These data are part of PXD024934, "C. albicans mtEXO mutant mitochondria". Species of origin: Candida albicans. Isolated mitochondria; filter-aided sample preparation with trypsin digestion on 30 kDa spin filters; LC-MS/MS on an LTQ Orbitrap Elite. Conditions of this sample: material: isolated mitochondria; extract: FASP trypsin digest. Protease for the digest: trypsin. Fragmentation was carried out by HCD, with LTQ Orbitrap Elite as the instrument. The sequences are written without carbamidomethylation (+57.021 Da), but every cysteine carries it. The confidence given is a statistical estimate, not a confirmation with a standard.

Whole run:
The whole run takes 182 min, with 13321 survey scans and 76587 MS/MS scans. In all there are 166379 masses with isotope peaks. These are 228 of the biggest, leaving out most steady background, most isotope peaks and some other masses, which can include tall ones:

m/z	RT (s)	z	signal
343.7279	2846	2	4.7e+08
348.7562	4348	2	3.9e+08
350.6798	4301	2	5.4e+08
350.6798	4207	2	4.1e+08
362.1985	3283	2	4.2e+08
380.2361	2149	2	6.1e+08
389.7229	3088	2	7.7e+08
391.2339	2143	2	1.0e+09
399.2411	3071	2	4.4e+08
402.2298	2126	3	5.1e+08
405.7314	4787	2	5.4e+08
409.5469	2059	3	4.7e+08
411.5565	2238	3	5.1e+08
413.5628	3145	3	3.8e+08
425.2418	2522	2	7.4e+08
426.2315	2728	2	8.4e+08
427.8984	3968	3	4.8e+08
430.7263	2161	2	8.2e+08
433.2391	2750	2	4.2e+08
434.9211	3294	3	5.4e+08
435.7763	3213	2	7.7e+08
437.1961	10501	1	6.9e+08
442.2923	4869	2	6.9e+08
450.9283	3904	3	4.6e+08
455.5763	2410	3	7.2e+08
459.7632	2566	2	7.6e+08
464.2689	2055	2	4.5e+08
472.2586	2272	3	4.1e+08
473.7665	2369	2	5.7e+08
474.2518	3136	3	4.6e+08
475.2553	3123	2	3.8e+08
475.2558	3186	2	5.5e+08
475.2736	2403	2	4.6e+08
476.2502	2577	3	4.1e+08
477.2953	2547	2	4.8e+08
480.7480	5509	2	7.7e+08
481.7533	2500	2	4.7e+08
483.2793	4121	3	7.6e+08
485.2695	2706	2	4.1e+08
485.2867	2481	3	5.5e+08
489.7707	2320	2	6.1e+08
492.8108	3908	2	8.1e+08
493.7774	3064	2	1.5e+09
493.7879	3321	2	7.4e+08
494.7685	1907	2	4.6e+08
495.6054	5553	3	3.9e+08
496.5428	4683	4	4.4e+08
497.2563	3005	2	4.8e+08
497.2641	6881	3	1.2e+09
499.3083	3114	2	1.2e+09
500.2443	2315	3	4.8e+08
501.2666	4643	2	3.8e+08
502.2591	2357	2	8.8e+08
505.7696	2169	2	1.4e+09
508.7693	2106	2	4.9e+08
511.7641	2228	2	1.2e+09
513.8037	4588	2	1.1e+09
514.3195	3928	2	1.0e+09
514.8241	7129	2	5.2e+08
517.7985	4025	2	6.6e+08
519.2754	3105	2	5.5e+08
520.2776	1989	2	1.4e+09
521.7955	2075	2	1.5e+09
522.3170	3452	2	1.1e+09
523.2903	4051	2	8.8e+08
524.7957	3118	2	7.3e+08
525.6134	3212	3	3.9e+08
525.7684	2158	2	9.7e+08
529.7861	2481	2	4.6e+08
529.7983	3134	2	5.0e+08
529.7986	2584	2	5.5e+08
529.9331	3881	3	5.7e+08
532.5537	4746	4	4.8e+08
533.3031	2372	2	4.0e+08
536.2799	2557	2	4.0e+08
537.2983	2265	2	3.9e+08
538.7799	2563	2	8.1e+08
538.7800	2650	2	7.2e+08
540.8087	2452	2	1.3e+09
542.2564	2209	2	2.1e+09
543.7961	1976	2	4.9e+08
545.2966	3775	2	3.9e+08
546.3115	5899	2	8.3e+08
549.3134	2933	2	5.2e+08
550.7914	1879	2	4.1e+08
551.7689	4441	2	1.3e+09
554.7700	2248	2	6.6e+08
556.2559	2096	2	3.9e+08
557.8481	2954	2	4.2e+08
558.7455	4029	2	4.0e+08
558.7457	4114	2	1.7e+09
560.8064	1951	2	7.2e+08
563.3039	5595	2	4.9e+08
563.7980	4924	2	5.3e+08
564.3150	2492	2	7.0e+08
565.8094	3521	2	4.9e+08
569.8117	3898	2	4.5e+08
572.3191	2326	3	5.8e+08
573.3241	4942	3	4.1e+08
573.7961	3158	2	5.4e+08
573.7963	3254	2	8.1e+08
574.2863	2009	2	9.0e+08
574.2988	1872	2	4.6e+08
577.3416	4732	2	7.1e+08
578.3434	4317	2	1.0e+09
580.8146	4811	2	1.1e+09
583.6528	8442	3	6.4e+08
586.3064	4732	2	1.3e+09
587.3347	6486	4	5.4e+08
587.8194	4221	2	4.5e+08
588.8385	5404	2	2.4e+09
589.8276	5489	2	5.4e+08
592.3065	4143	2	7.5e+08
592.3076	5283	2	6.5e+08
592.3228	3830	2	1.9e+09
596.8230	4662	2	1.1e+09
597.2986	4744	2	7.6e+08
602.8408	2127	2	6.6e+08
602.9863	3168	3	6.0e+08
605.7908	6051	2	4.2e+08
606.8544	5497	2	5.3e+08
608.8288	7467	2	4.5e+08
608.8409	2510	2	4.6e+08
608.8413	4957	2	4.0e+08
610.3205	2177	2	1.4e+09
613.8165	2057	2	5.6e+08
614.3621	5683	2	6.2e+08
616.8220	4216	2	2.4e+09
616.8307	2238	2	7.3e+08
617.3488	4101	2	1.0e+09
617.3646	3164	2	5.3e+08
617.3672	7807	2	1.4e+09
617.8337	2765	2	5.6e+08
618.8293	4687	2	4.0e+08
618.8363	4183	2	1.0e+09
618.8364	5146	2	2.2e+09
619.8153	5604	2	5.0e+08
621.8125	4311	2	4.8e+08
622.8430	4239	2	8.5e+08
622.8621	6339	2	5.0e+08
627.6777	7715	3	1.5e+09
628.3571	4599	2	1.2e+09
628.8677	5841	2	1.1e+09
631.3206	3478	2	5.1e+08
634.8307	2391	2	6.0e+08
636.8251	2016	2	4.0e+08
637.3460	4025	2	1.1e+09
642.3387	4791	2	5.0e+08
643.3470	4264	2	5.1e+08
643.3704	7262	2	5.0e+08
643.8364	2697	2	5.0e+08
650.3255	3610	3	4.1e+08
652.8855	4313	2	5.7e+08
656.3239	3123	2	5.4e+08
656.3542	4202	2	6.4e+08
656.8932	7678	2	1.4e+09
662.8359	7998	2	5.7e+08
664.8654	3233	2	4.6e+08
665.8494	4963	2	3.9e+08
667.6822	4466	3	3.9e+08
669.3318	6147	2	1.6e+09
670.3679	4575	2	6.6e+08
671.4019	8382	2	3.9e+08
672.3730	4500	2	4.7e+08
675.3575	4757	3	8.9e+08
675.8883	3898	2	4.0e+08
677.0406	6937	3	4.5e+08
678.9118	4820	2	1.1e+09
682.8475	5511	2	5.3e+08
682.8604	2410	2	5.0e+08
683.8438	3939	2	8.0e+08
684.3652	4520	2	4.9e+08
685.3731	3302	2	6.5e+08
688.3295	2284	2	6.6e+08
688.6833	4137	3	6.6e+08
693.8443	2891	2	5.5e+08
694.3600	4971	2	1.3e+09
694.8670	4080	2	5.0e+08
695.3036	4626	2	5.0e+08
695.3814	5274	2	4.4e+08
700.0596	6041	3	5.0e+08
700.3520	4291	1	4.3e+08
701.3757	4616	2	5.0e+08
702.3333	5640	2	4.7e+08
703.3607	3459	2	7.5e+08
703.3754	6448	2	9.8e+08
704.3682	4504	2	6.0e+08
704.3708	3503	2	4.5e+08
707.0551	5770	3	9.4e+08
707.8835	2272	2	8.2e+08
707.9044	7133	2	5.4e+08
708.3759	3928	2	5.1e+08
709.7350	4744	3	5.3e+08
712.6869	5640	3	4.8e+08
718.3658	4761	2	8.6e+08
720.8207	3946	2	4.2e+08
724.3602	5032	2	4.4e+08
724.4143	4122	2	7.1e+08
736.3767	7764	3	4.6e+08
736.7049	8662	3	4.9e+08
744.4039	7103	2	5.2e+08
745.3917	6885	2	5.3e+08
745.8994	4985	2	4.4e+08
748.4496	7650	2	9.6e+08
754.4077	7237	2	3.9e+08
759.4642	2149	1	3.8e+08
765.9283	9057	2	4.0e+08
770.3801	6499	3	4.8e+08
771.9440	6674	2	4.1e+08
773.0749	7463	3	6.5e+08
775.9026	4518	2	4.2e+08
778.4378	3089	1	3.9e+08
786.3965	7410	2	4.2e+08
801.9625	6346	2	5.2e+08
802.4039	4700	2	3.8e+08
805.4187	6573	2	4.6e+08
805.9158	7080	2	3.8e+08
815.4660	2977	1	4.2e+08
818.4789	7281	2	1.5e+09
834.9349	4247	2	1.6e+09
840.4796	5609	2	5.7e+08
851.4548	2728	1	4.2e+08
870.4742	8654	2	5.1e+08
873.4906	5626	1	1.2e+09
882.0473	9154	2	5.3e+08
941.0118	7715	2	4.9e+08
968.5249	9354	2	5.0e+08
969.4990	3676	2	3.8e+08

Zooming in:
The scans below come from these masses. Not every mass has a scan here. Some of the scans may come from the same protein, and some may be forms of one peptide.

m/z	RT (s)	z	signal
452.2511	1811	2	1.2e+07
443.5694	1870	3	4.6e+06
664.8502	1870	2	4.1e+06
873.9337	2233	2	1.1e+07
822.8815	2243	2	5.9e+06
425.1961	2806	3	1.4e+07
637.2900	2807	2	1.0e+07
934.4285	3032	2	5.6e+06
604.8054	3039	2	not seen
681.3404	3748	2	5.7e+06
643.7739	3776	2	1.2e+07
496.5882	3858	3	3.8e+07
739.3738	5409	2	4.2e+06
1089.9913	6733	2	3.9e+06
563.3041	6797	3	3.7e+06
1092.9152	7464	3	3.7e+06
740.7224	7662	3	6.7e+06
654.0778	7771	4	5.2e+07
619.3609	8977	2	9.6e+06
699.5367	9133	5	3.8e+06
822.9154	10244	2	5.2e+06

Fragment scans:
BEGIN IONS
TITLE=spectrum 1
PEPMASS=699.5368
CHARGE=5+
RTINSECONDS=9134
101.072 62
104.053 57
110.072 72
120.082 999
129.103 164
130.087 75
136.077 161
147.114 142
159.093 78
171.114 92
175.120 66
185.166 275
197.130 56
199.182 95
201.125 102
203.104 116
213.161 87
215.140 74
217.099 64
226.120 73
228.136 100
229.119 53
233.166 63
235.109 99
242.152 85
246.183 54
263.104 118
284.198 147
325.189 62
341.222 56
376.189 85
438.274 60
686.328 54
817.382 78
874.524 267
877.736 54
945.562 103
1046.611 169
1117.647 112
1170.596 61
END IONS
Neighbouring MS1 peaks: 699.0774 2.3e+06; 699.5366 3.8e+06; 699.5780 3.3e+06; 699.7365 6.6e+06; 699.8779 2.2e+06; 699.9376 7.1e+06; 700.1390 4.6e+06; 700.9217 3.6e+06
Best candidate: FDIVQLFTEEEFKHWMLGHDENSDSNVVK (about even, 60%); or something unlisted (about even, 40%)
What each peak is: 101.072 = imm. Q, 104.053 = imm. M, 110.072 = imm. H, 120.082 = imm. F, 129.103 = y1-H2O, 130.087 = y1-NH3, 147.114 = y1, 159.093 = imm. W, 235.109 = a2, 246.183 = y2, 263.104 = b2, 341.222 = IVQ internal, 376.189 = b3, 877.736 = y22 3+

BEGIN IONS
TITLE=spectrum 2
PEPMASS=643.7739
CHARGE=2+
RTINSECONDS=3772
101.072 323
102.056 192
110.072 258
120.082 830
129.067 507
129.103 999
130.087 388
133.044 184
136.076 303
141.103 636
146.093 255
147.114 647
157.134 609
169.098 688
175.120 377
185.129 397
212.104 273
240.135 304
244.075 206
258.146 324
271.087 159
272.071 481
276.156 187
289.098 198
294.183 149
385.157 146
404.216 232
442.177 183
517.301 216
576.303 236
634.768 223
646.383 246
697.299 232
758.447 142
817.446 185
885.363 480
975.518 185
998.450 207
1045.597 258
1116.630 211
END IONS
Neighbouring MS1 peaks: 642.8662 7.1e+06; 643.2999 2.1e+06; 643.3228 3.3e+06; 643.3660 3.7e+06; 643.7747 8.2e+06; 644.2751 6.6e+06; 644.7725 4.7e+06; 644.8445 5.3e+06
Best candidate: QCLGMCNFEK (almost certain, 99%)
What each peak is: 101.072 = a1, 102.056 = imm. E, 120.082 = imm. F, 129.103 = y1-H2O, 130.087 = y1-NH3, 133.044 = imm. C(cam), 147.114 = y1, 258.146 = y2-H2O, 271.087 = b2-H2O, 272.071 = b2-NH3, 276.156 = y2, 289.098 = b2, 385.157 = b3-NH3, 442.177 = b4-NH3, 634.768 = parent-H2O 2+, 697.299 = y5, 885.363 = y7, 998.450 = y8

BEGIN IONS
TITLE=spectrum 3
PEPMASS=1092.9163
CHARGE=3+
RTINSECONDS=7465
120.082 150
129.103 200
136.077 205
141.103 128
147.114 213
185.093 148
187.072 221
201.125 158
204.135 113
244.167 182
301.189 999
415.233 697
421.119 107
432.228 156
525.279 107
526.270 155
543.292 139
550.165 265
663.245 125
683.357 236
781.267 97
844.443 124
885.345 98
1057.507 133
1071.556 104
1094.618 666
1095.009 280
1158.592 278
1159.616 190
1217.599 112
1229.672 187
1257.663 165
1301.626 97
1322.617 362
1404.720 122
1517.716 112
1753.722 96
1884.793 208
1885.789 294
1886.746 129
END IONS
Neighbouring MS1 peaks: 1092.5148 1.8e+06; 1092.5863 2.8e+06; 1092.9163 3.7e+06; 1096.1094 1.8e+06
Best candidate: no confident match

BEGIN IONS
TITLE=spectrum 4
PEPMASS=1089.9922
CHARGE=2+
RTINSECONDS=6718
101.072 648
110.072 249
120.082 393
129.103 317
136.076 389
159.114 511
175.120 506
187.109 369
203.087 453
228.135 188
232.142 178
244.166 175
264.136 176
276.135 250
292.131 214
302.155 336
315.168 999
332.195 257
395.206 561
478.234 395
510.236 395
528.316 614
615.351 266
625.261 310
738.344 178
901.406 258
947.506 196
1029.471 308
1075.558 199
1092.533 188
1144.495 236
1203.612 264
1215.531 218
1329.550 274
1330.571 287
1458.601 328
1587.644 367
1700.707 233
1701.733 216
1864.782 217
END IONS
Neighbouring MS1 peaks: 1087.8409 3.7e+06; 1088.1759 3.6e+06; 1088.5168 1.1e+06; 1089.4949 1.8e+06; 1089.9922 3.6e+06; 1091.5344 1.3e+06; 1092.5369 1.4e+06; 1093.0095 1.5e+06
Best candidate: SVQYLEENADQYIDDYGR at M+1 (highly likely, 95%)
What each peak is: 101.072 = imm. Q, 136.076 = imm. Y, 159.114 = a2, 175.120 = y1, 187.109 = b2, 228.135 = VQ internal, 232.142 = y2, 264.136 = QY-CO internal, 292.131 = QY internal, 315.168 = b3, 395.206 = y3, 478.234 = b4, 510.236 = y4, 625.261 = y5, 738.344 = y6, 901.406 = y7, 1029.471 = y8, 1144.495 = y9, 1215.531 = y10, 1458.601 = y12, 1587.644 = y13

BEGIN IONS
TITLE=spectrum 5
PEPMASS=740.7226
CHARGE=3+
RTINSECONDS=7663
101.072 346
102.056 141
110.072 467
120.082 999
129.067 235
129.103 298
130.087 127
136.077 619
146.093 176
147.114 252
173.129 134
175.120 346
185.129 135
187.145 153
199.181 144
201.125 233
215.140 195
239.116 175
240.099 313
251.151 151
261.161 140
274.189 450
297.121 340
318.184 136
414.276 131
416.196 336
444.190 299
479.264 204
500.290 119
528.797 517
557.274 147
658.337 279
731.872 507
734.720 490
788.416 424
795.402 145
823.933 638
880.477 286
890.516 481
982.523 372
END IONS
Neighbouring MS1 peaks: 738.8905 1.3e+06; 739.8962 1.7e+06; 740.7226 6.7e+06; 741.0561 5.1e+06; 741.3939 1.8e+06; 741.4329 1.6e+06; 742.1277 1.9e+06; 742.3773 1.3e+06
Best candidate: QQGFLALFSGDTGEIRPEVR (almost certain, 99%)
What each peak is: 101.072 = a1, 102.056 = imm. E, 120.082 = imm. F, 175.120 = y1, 185.129 = LA internal, 239.116 = b2-H2O, 240.099 = b2-NH3, 261.161 = FL internal, 274.189 = y2, 297.121 = b3-NH3, 318.184 = GFL internal, 444.190 = b4-NH3, 500.290 = y4, 528.797 = y9 2+, 557.274 = b5-NH3, 658.337 = y12 2+, 731.872 = y13 2+, 734.720 = parent-H2O 3+, 788.416 = y14 2+, 823.933 = y15 2+, 880.477 = y16 2+, 982.523 = y18 2+

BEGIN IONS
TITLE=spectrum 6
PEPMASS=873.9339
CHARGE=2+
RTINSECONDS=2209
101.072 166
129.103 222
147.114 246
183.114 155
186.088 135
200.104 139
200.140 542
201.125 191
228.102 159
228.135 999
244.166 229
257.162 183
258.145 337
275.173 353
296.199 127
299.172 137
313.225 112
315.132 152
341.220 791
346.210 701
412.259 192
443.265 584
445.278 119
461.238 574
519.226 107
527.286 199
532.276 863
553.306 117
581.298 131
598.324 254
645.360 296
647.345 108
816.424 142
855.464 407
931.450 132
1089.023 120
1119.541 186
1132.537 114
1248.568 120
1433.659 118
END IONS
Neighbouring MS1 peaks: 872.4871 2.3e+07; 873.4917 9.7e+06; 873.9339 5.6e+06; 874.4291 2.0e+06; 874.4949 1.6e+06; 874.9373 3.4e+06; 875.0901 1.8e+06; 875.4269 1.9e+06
Best candidate: VTIGQESTDGSTQPQAK (highly likely, 95%)
What each peak is: 101.072 = imm. Q, 129.103 = y1-H2O, 147.114 = y1, 183.114 = b2-H2O, 200.140 = y2-H2O, 201.125 = b2, 296.199 = b3-H2O, 299.172 = IGQ internal, 315.132 = GQE internal, 346.210 = y3, 443.265 = y4, 816.424 = b8, 931.450 = b9, 1119.541 = y11, 1248.568 = y12, 1433.659 = y14

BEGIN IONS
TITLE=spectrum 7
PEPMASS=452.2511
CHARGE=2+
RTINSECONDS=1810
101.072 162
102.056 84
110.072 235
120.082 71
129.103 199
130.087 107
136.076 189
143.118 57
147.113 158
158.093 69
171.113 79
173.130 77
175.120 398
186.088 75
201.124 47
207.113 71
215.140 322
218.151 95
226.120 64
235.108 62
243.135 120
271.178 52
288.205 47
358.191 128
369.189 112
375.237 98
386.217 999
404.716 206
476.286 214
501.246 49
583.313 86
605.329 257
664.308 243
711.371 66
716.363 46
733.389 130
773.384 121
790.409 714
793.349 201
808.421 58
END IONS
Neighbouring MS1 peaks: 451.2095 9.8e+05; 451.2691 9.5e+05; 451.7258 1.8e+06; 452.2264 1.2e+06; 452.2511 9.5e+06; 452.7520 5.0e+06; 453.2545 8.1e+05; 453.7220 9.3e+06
Best candidate: IGQETSLR (almost certain, 99%)
What each peak is: 101.072 = imm. Q, 102.056 = imm. E, 143.118 = a2, 158.093 = y1-NH3, 171.113 = b2, 175.120 = y1, 271.178 = a3, 288.205 = y2, 358.191 = y6-H2O 2+, 375.237 = y3, 476.286 = y4, 605.329 = y5, 711.371 = b7-H2O, 716.363 = y6-NH3, 733.389 = y6, 773.384 = y7-NH3, 790.409 = y7

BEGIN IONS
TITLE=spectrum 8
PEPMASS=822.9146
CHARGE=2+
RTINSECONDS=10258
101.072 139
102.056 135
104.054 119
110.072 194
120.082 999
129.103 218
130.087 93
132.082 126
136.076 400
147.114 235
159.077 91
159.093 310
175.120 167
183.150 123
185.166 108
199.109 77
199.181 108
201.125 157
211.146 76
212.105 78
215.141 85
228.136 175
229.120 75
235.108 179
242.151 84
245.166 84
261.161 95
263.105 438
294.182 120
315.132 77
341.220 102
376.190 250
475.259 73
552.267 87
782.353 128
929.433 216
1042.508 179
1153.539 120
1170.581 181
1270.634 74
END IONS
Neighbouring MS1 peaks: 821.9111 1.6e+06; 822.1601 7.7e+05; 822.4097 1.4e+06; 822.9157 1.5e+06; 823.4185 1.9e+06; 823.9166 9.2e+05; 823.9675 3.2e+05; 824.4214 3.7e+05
Best candidate: FDIVQLFTEEEFK (almost certain, 99%)
What each peak is: 101.072 = imm. Q, 102.056 = imm. E, 120.082 = imm. F, 129.103 = y1-H2O, 130.087 = y1-NH3, 147.114 = y1, 201.125 = DI-CO internal, 228.136 = VQ internal, 229.120 = DI internal, 235.108 = a2, 242.151 = QL internal, 261.161 = LF internal, 263.105 = b2, 294.182 = y2, 341.220 = IVQ internal, 376.190 = b3, 475.259 = b4, 552.267 = y4, 782.353 = y6, 929.433 = y7, 1042.508 = y8, 1153.539 = y9-NH3, 1170.581 = y9

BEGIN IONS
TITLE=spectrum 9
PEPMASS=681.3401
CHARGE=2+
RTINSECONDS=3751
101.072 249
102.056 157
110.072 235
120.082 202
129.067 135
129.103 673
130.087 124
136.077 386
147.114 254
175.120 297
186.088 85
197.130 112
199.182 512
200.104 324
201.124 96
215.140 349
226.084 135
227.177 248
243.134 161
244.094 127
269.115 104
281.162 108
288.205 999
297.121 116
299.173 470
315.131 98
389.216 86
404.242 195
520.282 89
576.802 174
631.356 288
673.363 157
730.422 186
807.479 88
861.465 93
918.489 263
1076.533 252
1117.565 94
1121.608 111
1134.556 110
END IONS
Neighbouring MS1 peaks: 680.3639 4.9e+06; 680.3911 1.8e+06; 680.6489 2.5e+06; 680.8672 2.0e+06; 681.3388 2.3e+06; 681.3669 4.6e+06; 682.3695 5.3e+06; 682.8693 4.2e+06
Best candidate: ENAQGMVGQLSAR at M+1 (almost certain, 99%)
What each peak is: 101.072 = imm. Q, 102.056 = a1, 175.120 = y1, 226.084 = b2-H2O, 244.094 = b2, 297.121 = b3-H2O, 299.173 = GQL internal, 315.131 = b3, 631.356 = y6, 730.422 = y7, 861.465 = y8, 918.489 = y9

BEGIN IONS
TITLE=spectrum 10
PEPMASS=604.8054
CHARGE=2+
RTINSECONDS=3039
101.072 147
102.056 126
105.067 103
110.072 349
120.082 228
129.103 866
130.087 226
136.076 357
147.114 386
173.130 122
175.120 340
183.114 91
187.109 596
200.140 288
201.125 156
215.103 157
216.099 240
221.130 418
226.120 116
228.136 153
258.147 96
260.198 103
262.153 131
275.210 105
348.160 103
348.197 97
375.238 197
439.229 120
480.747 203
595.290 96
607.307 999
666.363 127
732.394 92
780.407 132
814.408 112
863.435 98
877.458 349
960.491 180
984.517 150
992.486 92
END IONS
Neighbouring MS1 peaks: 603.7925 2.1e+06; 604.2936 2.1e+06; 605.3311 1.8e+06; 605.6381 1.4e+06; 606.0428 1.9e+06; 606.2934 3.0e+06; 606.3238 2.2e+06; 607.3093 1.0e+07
Best candidate: TFPMDGGIDKK (highly likely, 95%)
What each peak is: 120.082 = imm. F, 129.103 = y1-H2O, 130.087 = y1-NH3, 147.114 = y1, 221.130 = a2, 228.136 = GGI internal, 275.210 = y2, 480.747 = y9 2+, 732.394 = y7, 863.435 = y8, 960.491 = y9

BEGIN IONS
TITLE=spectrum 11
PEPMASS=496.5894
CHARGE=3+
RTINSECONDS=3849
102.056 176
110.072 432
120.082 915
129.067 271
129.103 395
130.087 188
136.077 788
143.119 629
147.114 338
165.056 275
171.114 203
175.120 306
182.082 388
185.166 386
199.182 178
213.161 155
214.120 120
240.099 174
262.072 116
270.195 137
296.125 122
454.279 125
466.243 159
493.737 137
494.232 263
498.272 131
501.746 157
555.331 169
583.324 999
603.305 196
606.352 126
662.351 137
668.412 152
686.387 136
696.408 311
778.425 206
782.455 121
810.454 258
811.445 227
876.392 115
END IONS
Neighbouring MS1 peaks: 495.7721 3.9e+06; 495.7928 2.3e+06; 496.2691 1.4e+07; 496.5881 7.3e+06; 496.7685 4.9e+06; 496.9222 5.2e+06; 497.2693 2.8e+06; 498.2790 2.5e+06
Best candidate: EQLIQCLHYQR (about even, 60%); or something unlisted (about even, 40%)
What each peak is: 102.056 = a1, 110.072 = imm. H, 136.077 = imm. Y, 175.120 = y1, 240.099 = b2-H2O, 466.243 = y3, 494.232 = y7-NH3 2+, 603.305 = y4

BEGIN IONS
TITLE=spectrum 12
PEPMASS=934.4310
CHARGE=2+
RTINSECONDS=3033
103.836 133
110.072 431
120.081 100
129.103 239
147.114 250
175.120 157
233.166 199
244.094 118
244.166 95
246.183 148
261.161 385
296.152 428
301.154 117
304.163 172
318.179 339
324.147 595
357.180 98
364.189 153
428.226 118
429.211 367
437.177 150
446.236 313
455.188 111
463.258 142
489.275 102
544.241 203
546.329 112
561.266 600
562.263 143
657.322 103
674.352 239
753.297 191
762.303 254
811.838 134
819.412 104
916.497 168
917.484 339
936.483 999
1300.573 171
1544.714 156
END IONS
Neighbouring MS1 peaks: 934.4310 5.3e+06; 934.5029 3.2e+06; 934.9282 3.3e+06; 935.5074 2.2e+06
Best candidate: HWMLGHDENSDSNVVK (highly likely, 90%)
What each peak is: 110.072 = imm. H, 129.103 = y1-H2O, 147.114 = y1, 246.183 = y2, 296.152 = a2, 301.154 = SNV internal, 324.147 = b2, 437.177 = b3-H2O, 455.188 = b3, 546.329 = y5, 753.297 = b13-H2O 2+, 762.303 = b13 2+, 811.838 = b14 2+, 1300.573 = y12, 1544.714 = y14

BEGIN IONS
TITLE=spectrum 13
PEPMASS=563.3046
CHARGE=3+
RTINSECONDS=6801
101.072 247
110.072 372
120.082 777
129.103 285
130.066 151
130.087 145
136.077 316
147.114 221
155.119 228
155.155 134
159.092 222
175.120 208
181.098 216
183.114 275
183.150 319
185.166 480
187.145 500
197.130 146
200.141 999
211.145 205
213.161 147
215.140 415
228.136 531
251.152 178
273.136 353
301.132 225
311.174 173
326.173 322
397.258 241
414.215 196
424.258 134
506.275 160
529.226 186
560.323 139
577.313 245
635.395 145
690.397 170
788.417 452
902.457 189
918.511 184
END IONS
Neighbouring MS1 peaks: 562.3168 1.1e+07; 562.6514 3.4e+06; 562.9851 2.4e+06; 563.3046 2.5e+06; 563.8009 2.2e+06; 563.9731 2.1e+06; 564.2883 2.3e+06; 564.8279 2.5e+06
Best candidate: no peptide assigned

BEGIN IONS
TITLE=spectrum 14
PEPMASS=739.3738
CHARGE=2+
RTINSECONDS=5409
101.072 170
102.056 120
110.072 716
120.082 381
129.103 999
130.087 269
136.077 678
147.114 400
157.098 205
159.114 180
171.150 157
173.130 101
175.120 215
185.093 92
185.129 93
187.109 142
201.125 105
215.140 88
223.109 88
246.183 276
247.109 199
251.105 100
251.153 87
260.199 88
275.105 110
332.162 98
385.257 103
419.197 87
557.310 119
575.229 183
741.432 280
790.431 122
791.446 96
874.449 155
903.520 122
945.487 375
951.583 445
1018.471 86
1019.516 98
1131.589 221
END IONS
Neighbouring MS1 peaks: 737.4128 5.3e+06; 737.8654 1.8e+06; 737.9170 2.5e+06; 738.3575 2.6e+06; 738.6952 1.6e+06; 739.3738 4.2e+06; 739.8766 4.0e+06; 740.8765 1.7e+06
Best candidate: GVTNSNNLDQIFR (about even, 60%); or something unlisted (about even, 40%)
What each peak is: 101.072 = imm. Q, 120.082 = imm. F, 129.103 = a2, 157.098 = b2, 175.120 = y1, 791.446 = y6, 1019.516 = y8

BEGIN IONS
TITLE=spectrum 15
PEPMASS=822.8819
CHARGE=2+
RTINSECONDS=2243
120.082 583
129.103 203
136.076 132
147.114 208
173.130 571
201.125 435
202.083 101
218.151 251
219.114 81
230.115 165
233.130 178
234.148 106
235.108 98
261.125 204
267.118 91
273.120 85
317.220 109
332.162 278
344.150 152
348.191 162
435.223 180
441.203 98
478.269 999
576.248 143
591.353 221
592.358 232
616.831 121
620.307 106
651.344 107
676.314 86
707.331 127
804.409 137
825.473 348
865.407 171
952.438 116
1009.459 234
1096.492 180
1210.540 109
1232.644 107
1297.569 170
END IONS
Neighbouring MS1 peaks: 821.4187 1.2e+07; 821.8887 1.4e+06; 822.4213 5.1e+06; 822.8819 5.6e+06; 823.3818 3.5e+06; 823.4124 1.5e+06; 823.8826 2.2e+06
Best candidate: SIFSNSGSGTSNASNSK (almost certain, 99%)
What each peak is: 120.082 = imm. F, 129.103 = y1-H2O, 147.114 = y1, 173.130 = a2, 201.125 = b2, 202.083 = SN internal, 234.148 = y2, 235.108 = FS internal, 273.120 = SNA internal, 348.191 = b3, 435.223 = b4, 620.307 = y6, 707.331 = y7, 865.407 = y9, 952.438 = y10, 1009.459 = y11, 1096.492 = y12, 1210.540 = b13, 1297.569 = b14

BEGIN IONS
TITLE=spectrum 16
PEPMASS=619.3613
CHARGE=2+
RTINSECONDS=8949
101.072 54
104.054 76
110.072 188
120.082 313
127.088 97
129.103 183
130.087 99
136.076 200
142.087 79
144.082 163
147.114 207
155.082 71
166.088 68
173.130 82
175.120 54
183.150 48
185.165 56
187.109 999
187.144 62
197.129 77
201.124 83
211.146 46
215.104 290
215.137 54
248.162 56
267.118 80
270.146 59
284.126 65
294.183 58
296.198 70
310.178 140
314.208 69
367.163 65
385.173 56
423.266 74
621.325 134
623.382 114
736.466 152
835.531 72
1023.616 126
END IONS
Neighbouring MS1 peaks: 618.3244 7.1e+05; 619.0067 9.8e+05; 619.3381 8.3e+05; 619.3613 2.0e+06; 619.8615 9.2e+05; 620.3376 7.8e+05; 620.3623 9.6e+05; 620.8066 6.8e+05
Best candidate: DVSTVLSLLYK (almost certain, 99%)
What each peak is: 129.103 = y1-H2O, 130.087 = y1-NH3, 136.076 = imm. Y, 147.114 = y1, 173.130 = TV-CO internal, 187.109 = a2, 201.124 = TV internal, 215.104 = b2, 284.126 = b3-H2O, 296.198 = TVL-H2O internal, 310.178 = y2, 314.208 = TVL internal, 385.173 = b4-H2O, 423.266 = y3, 623.382 = y5, 736.466 = y6, 835.531 = y7, 1023.616 = y9

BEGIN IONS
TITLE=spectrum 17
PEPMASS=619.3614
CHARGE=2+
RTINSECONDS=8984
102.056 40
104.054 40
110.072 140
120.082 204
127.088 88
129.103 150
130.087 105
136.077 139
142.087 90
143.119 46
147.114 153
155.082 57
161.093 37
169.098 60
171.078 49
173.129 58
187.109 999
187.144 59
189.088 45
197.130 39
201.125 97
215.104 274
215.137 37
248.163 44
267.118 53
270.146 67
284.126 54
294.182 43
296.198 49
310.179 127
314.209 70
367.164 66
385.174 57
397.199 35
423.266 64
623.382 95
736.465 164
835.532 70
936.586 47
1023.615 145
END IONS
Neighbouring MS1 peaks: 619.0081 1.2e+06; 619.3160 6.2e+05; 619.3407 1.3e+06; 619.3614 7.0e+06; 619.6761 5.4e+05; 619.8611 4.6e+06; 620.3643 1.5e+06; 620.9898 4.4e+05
Same precursor as scan 16. The peaks in common include that scan's b2, y1, y2, y3, y5, y6, y7 and y9.
Best candidate: DVSTVLSLLYK (almost certain, 99%)
What each peak is: 129.103 = y1-H2O, 130.087 = y1-NH3, 136.077 = imm. Y, 147.114 = y1, 161.093 = ST-CO internal, 171.078 = ST-H2O internal, 173.129 = TV-CO internal, 187.109 = a2, 189.088 = ST internal, 201.125 = TV internal, 215.104 = b2, 284.126 = b3-H2O, 296.198 = TVL-H2O internal, 310.179 = y2, 314.209 = TVL internal, 385.174 = b4-H2O, 423.266 = y3, 623.382 = y5, 736.465 = y6, 835.532 = y7, 936.586 = y8, 1023.615 = y9

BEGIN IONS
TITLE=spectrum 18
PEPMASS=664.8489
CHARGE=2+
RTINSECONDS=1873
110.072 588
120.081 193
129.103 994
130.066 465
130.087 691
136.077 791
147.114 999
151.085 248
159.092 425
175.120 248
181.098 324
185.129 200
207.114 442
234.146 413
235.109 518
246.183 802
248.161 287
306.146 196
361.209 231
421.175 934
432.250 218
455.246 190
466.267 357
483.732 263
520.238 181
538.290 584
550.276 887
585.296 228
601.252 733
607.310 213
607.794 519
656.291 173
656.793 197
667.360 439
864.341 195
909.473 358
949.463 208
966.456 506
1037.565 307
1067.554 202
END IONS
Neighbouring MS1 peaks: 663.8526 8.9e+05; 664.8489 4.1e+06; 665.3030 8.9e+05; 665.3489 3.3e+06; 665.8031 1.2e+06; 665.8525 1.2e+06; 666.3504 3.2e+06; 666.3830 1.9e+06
Best candidate: YQHRPINWSK (almost certain, 99%)
What each peak is: 110.072 = imm. H, 129.103 = y1-H2O, 130.087 = y1-NH3, 136.077 = imm. Y, 147.114 = y1, 159.092 = imm. W, 234.146 = y2, 455.246 = b7 2+, 585.296 = b4, 909.473 = b7, 1037.565 = y8

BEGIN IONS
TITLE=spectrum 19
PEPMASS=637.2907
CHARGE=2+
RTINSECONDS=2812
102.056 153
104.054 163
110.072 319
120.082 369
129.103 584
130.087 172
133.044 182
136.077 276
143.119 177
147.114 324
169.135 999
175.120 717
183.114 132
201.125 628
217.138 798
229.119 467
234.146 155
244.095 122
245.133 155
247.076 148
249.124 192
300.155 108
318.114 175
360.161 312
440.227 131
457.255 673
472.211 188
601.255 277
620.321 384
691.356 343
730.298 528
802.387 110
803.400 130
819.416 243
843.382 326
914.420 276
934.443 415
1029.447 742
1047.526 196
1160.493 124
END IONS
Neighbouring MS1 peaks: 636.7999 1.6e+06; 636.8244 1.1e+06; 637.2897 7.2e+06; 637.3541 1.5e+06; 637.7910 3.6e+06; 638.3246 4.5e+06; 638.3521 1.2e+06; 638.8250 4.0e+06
Best candidate: LMDALEECHR (almost certain, 99%)
What each peak is: 102.056 = imm. E, 104.054 = imm. M, 110.072 = imm. H, 133.044 = imm. C(cam), 175.120 = y1, 217.138 = a2, 245.133 = b2, 300.155 = DAL internal, 318.114 = MDA internal, 360.161 = b3, 472.211 = y3, 601.255 = y4, 730.298 = y5, 843.382 = y6, 914.420 = y7, 1029.447 = y8, 1160.493 = y9

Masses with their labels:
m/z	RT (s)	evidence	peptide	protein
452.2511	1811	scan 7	IGQETSLR	RVB2
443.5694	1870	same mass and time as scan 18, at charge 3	YQHRPINWSK	NMT1
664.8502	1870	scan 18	YQHRPINWSK	NMT1
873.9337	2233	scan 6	VTIGQESTDGSTQPQAK	RVB2
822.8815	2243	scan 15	SIFSNSGSGTSNASNSK	Uncharacterized protein (A0A1D8PEU9)
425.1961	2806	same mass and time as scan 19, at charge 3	LMDALEECHR	COX assembly mitochondrial protein (A0A1D8PRB8)
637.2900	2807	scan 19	LMDALEECHR	COX assembly mitochondrial protein (A0A1D8PRB8)
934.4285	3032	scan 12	HWMLGHDENSDSNVVK	NMT1
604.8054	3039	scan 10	TFPMDGGIDKK	NMT1
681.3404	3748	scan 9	ENAQGMVGQLSAR at M+1	RVB2
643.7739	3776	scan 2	QCLGMCNFEK	COX assembly mitochondrial protein (A0A1D8PRB8)
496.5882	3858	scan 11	EQLIQCLHYQR (uncertain)	COX assembly mitochondrial protein (A0A1D8PRB8), if the peptide is right
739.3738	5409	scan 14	GVTNSNNLDQIFR (uncertain)	Uncharacterized protein (A0A1D8PEU9), if the peptide is right
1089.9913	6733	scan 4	SVQYLEENADQYIDDYGR at M+1	RVB2
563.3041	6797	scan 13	unknown	-
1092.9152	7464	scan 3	unknown	-
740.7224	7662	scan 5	QQGFLALFSGDTGEIRPEVR	RVB2
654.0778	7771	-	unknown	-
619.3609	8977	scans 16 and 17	DVSTVLSLLYK	NMT1
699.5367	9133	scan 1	FDIVQLFTEEEFKHWMLGHDENSDSNVVK (uncertain)	NMT1, if the peptide is right
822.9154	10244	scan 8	FDIVQLFTEEEFK	NMT1

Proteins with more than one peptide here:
- Scans 2 and 19: 2 peptides of COX assembly mitochondrial protein (CAALFM_C703380WA, A0A1D8PRB8). These scans cover residues 16-25 and 31-40 of its 99 residues. Scan 11 may belong here too.
- Scans 4, 5, 6, 7 and 9: 5 peptides of RuvB-like helicase 2 (RVB2, Q5AGZ9). These scans cover residues 43-55, 255-274, 394-401 and 440-474 of its 498 residues.
- Scans 8, 10, 12, 16, 17 and 18: 5 peptides of Glycylpeptide N-tetradecanoyltransferase (NMT1, P30418). These scans cover residues 225-234, 274-284, 289-317 and 424-434 of its 451 residues. Scan 1 may belong here too.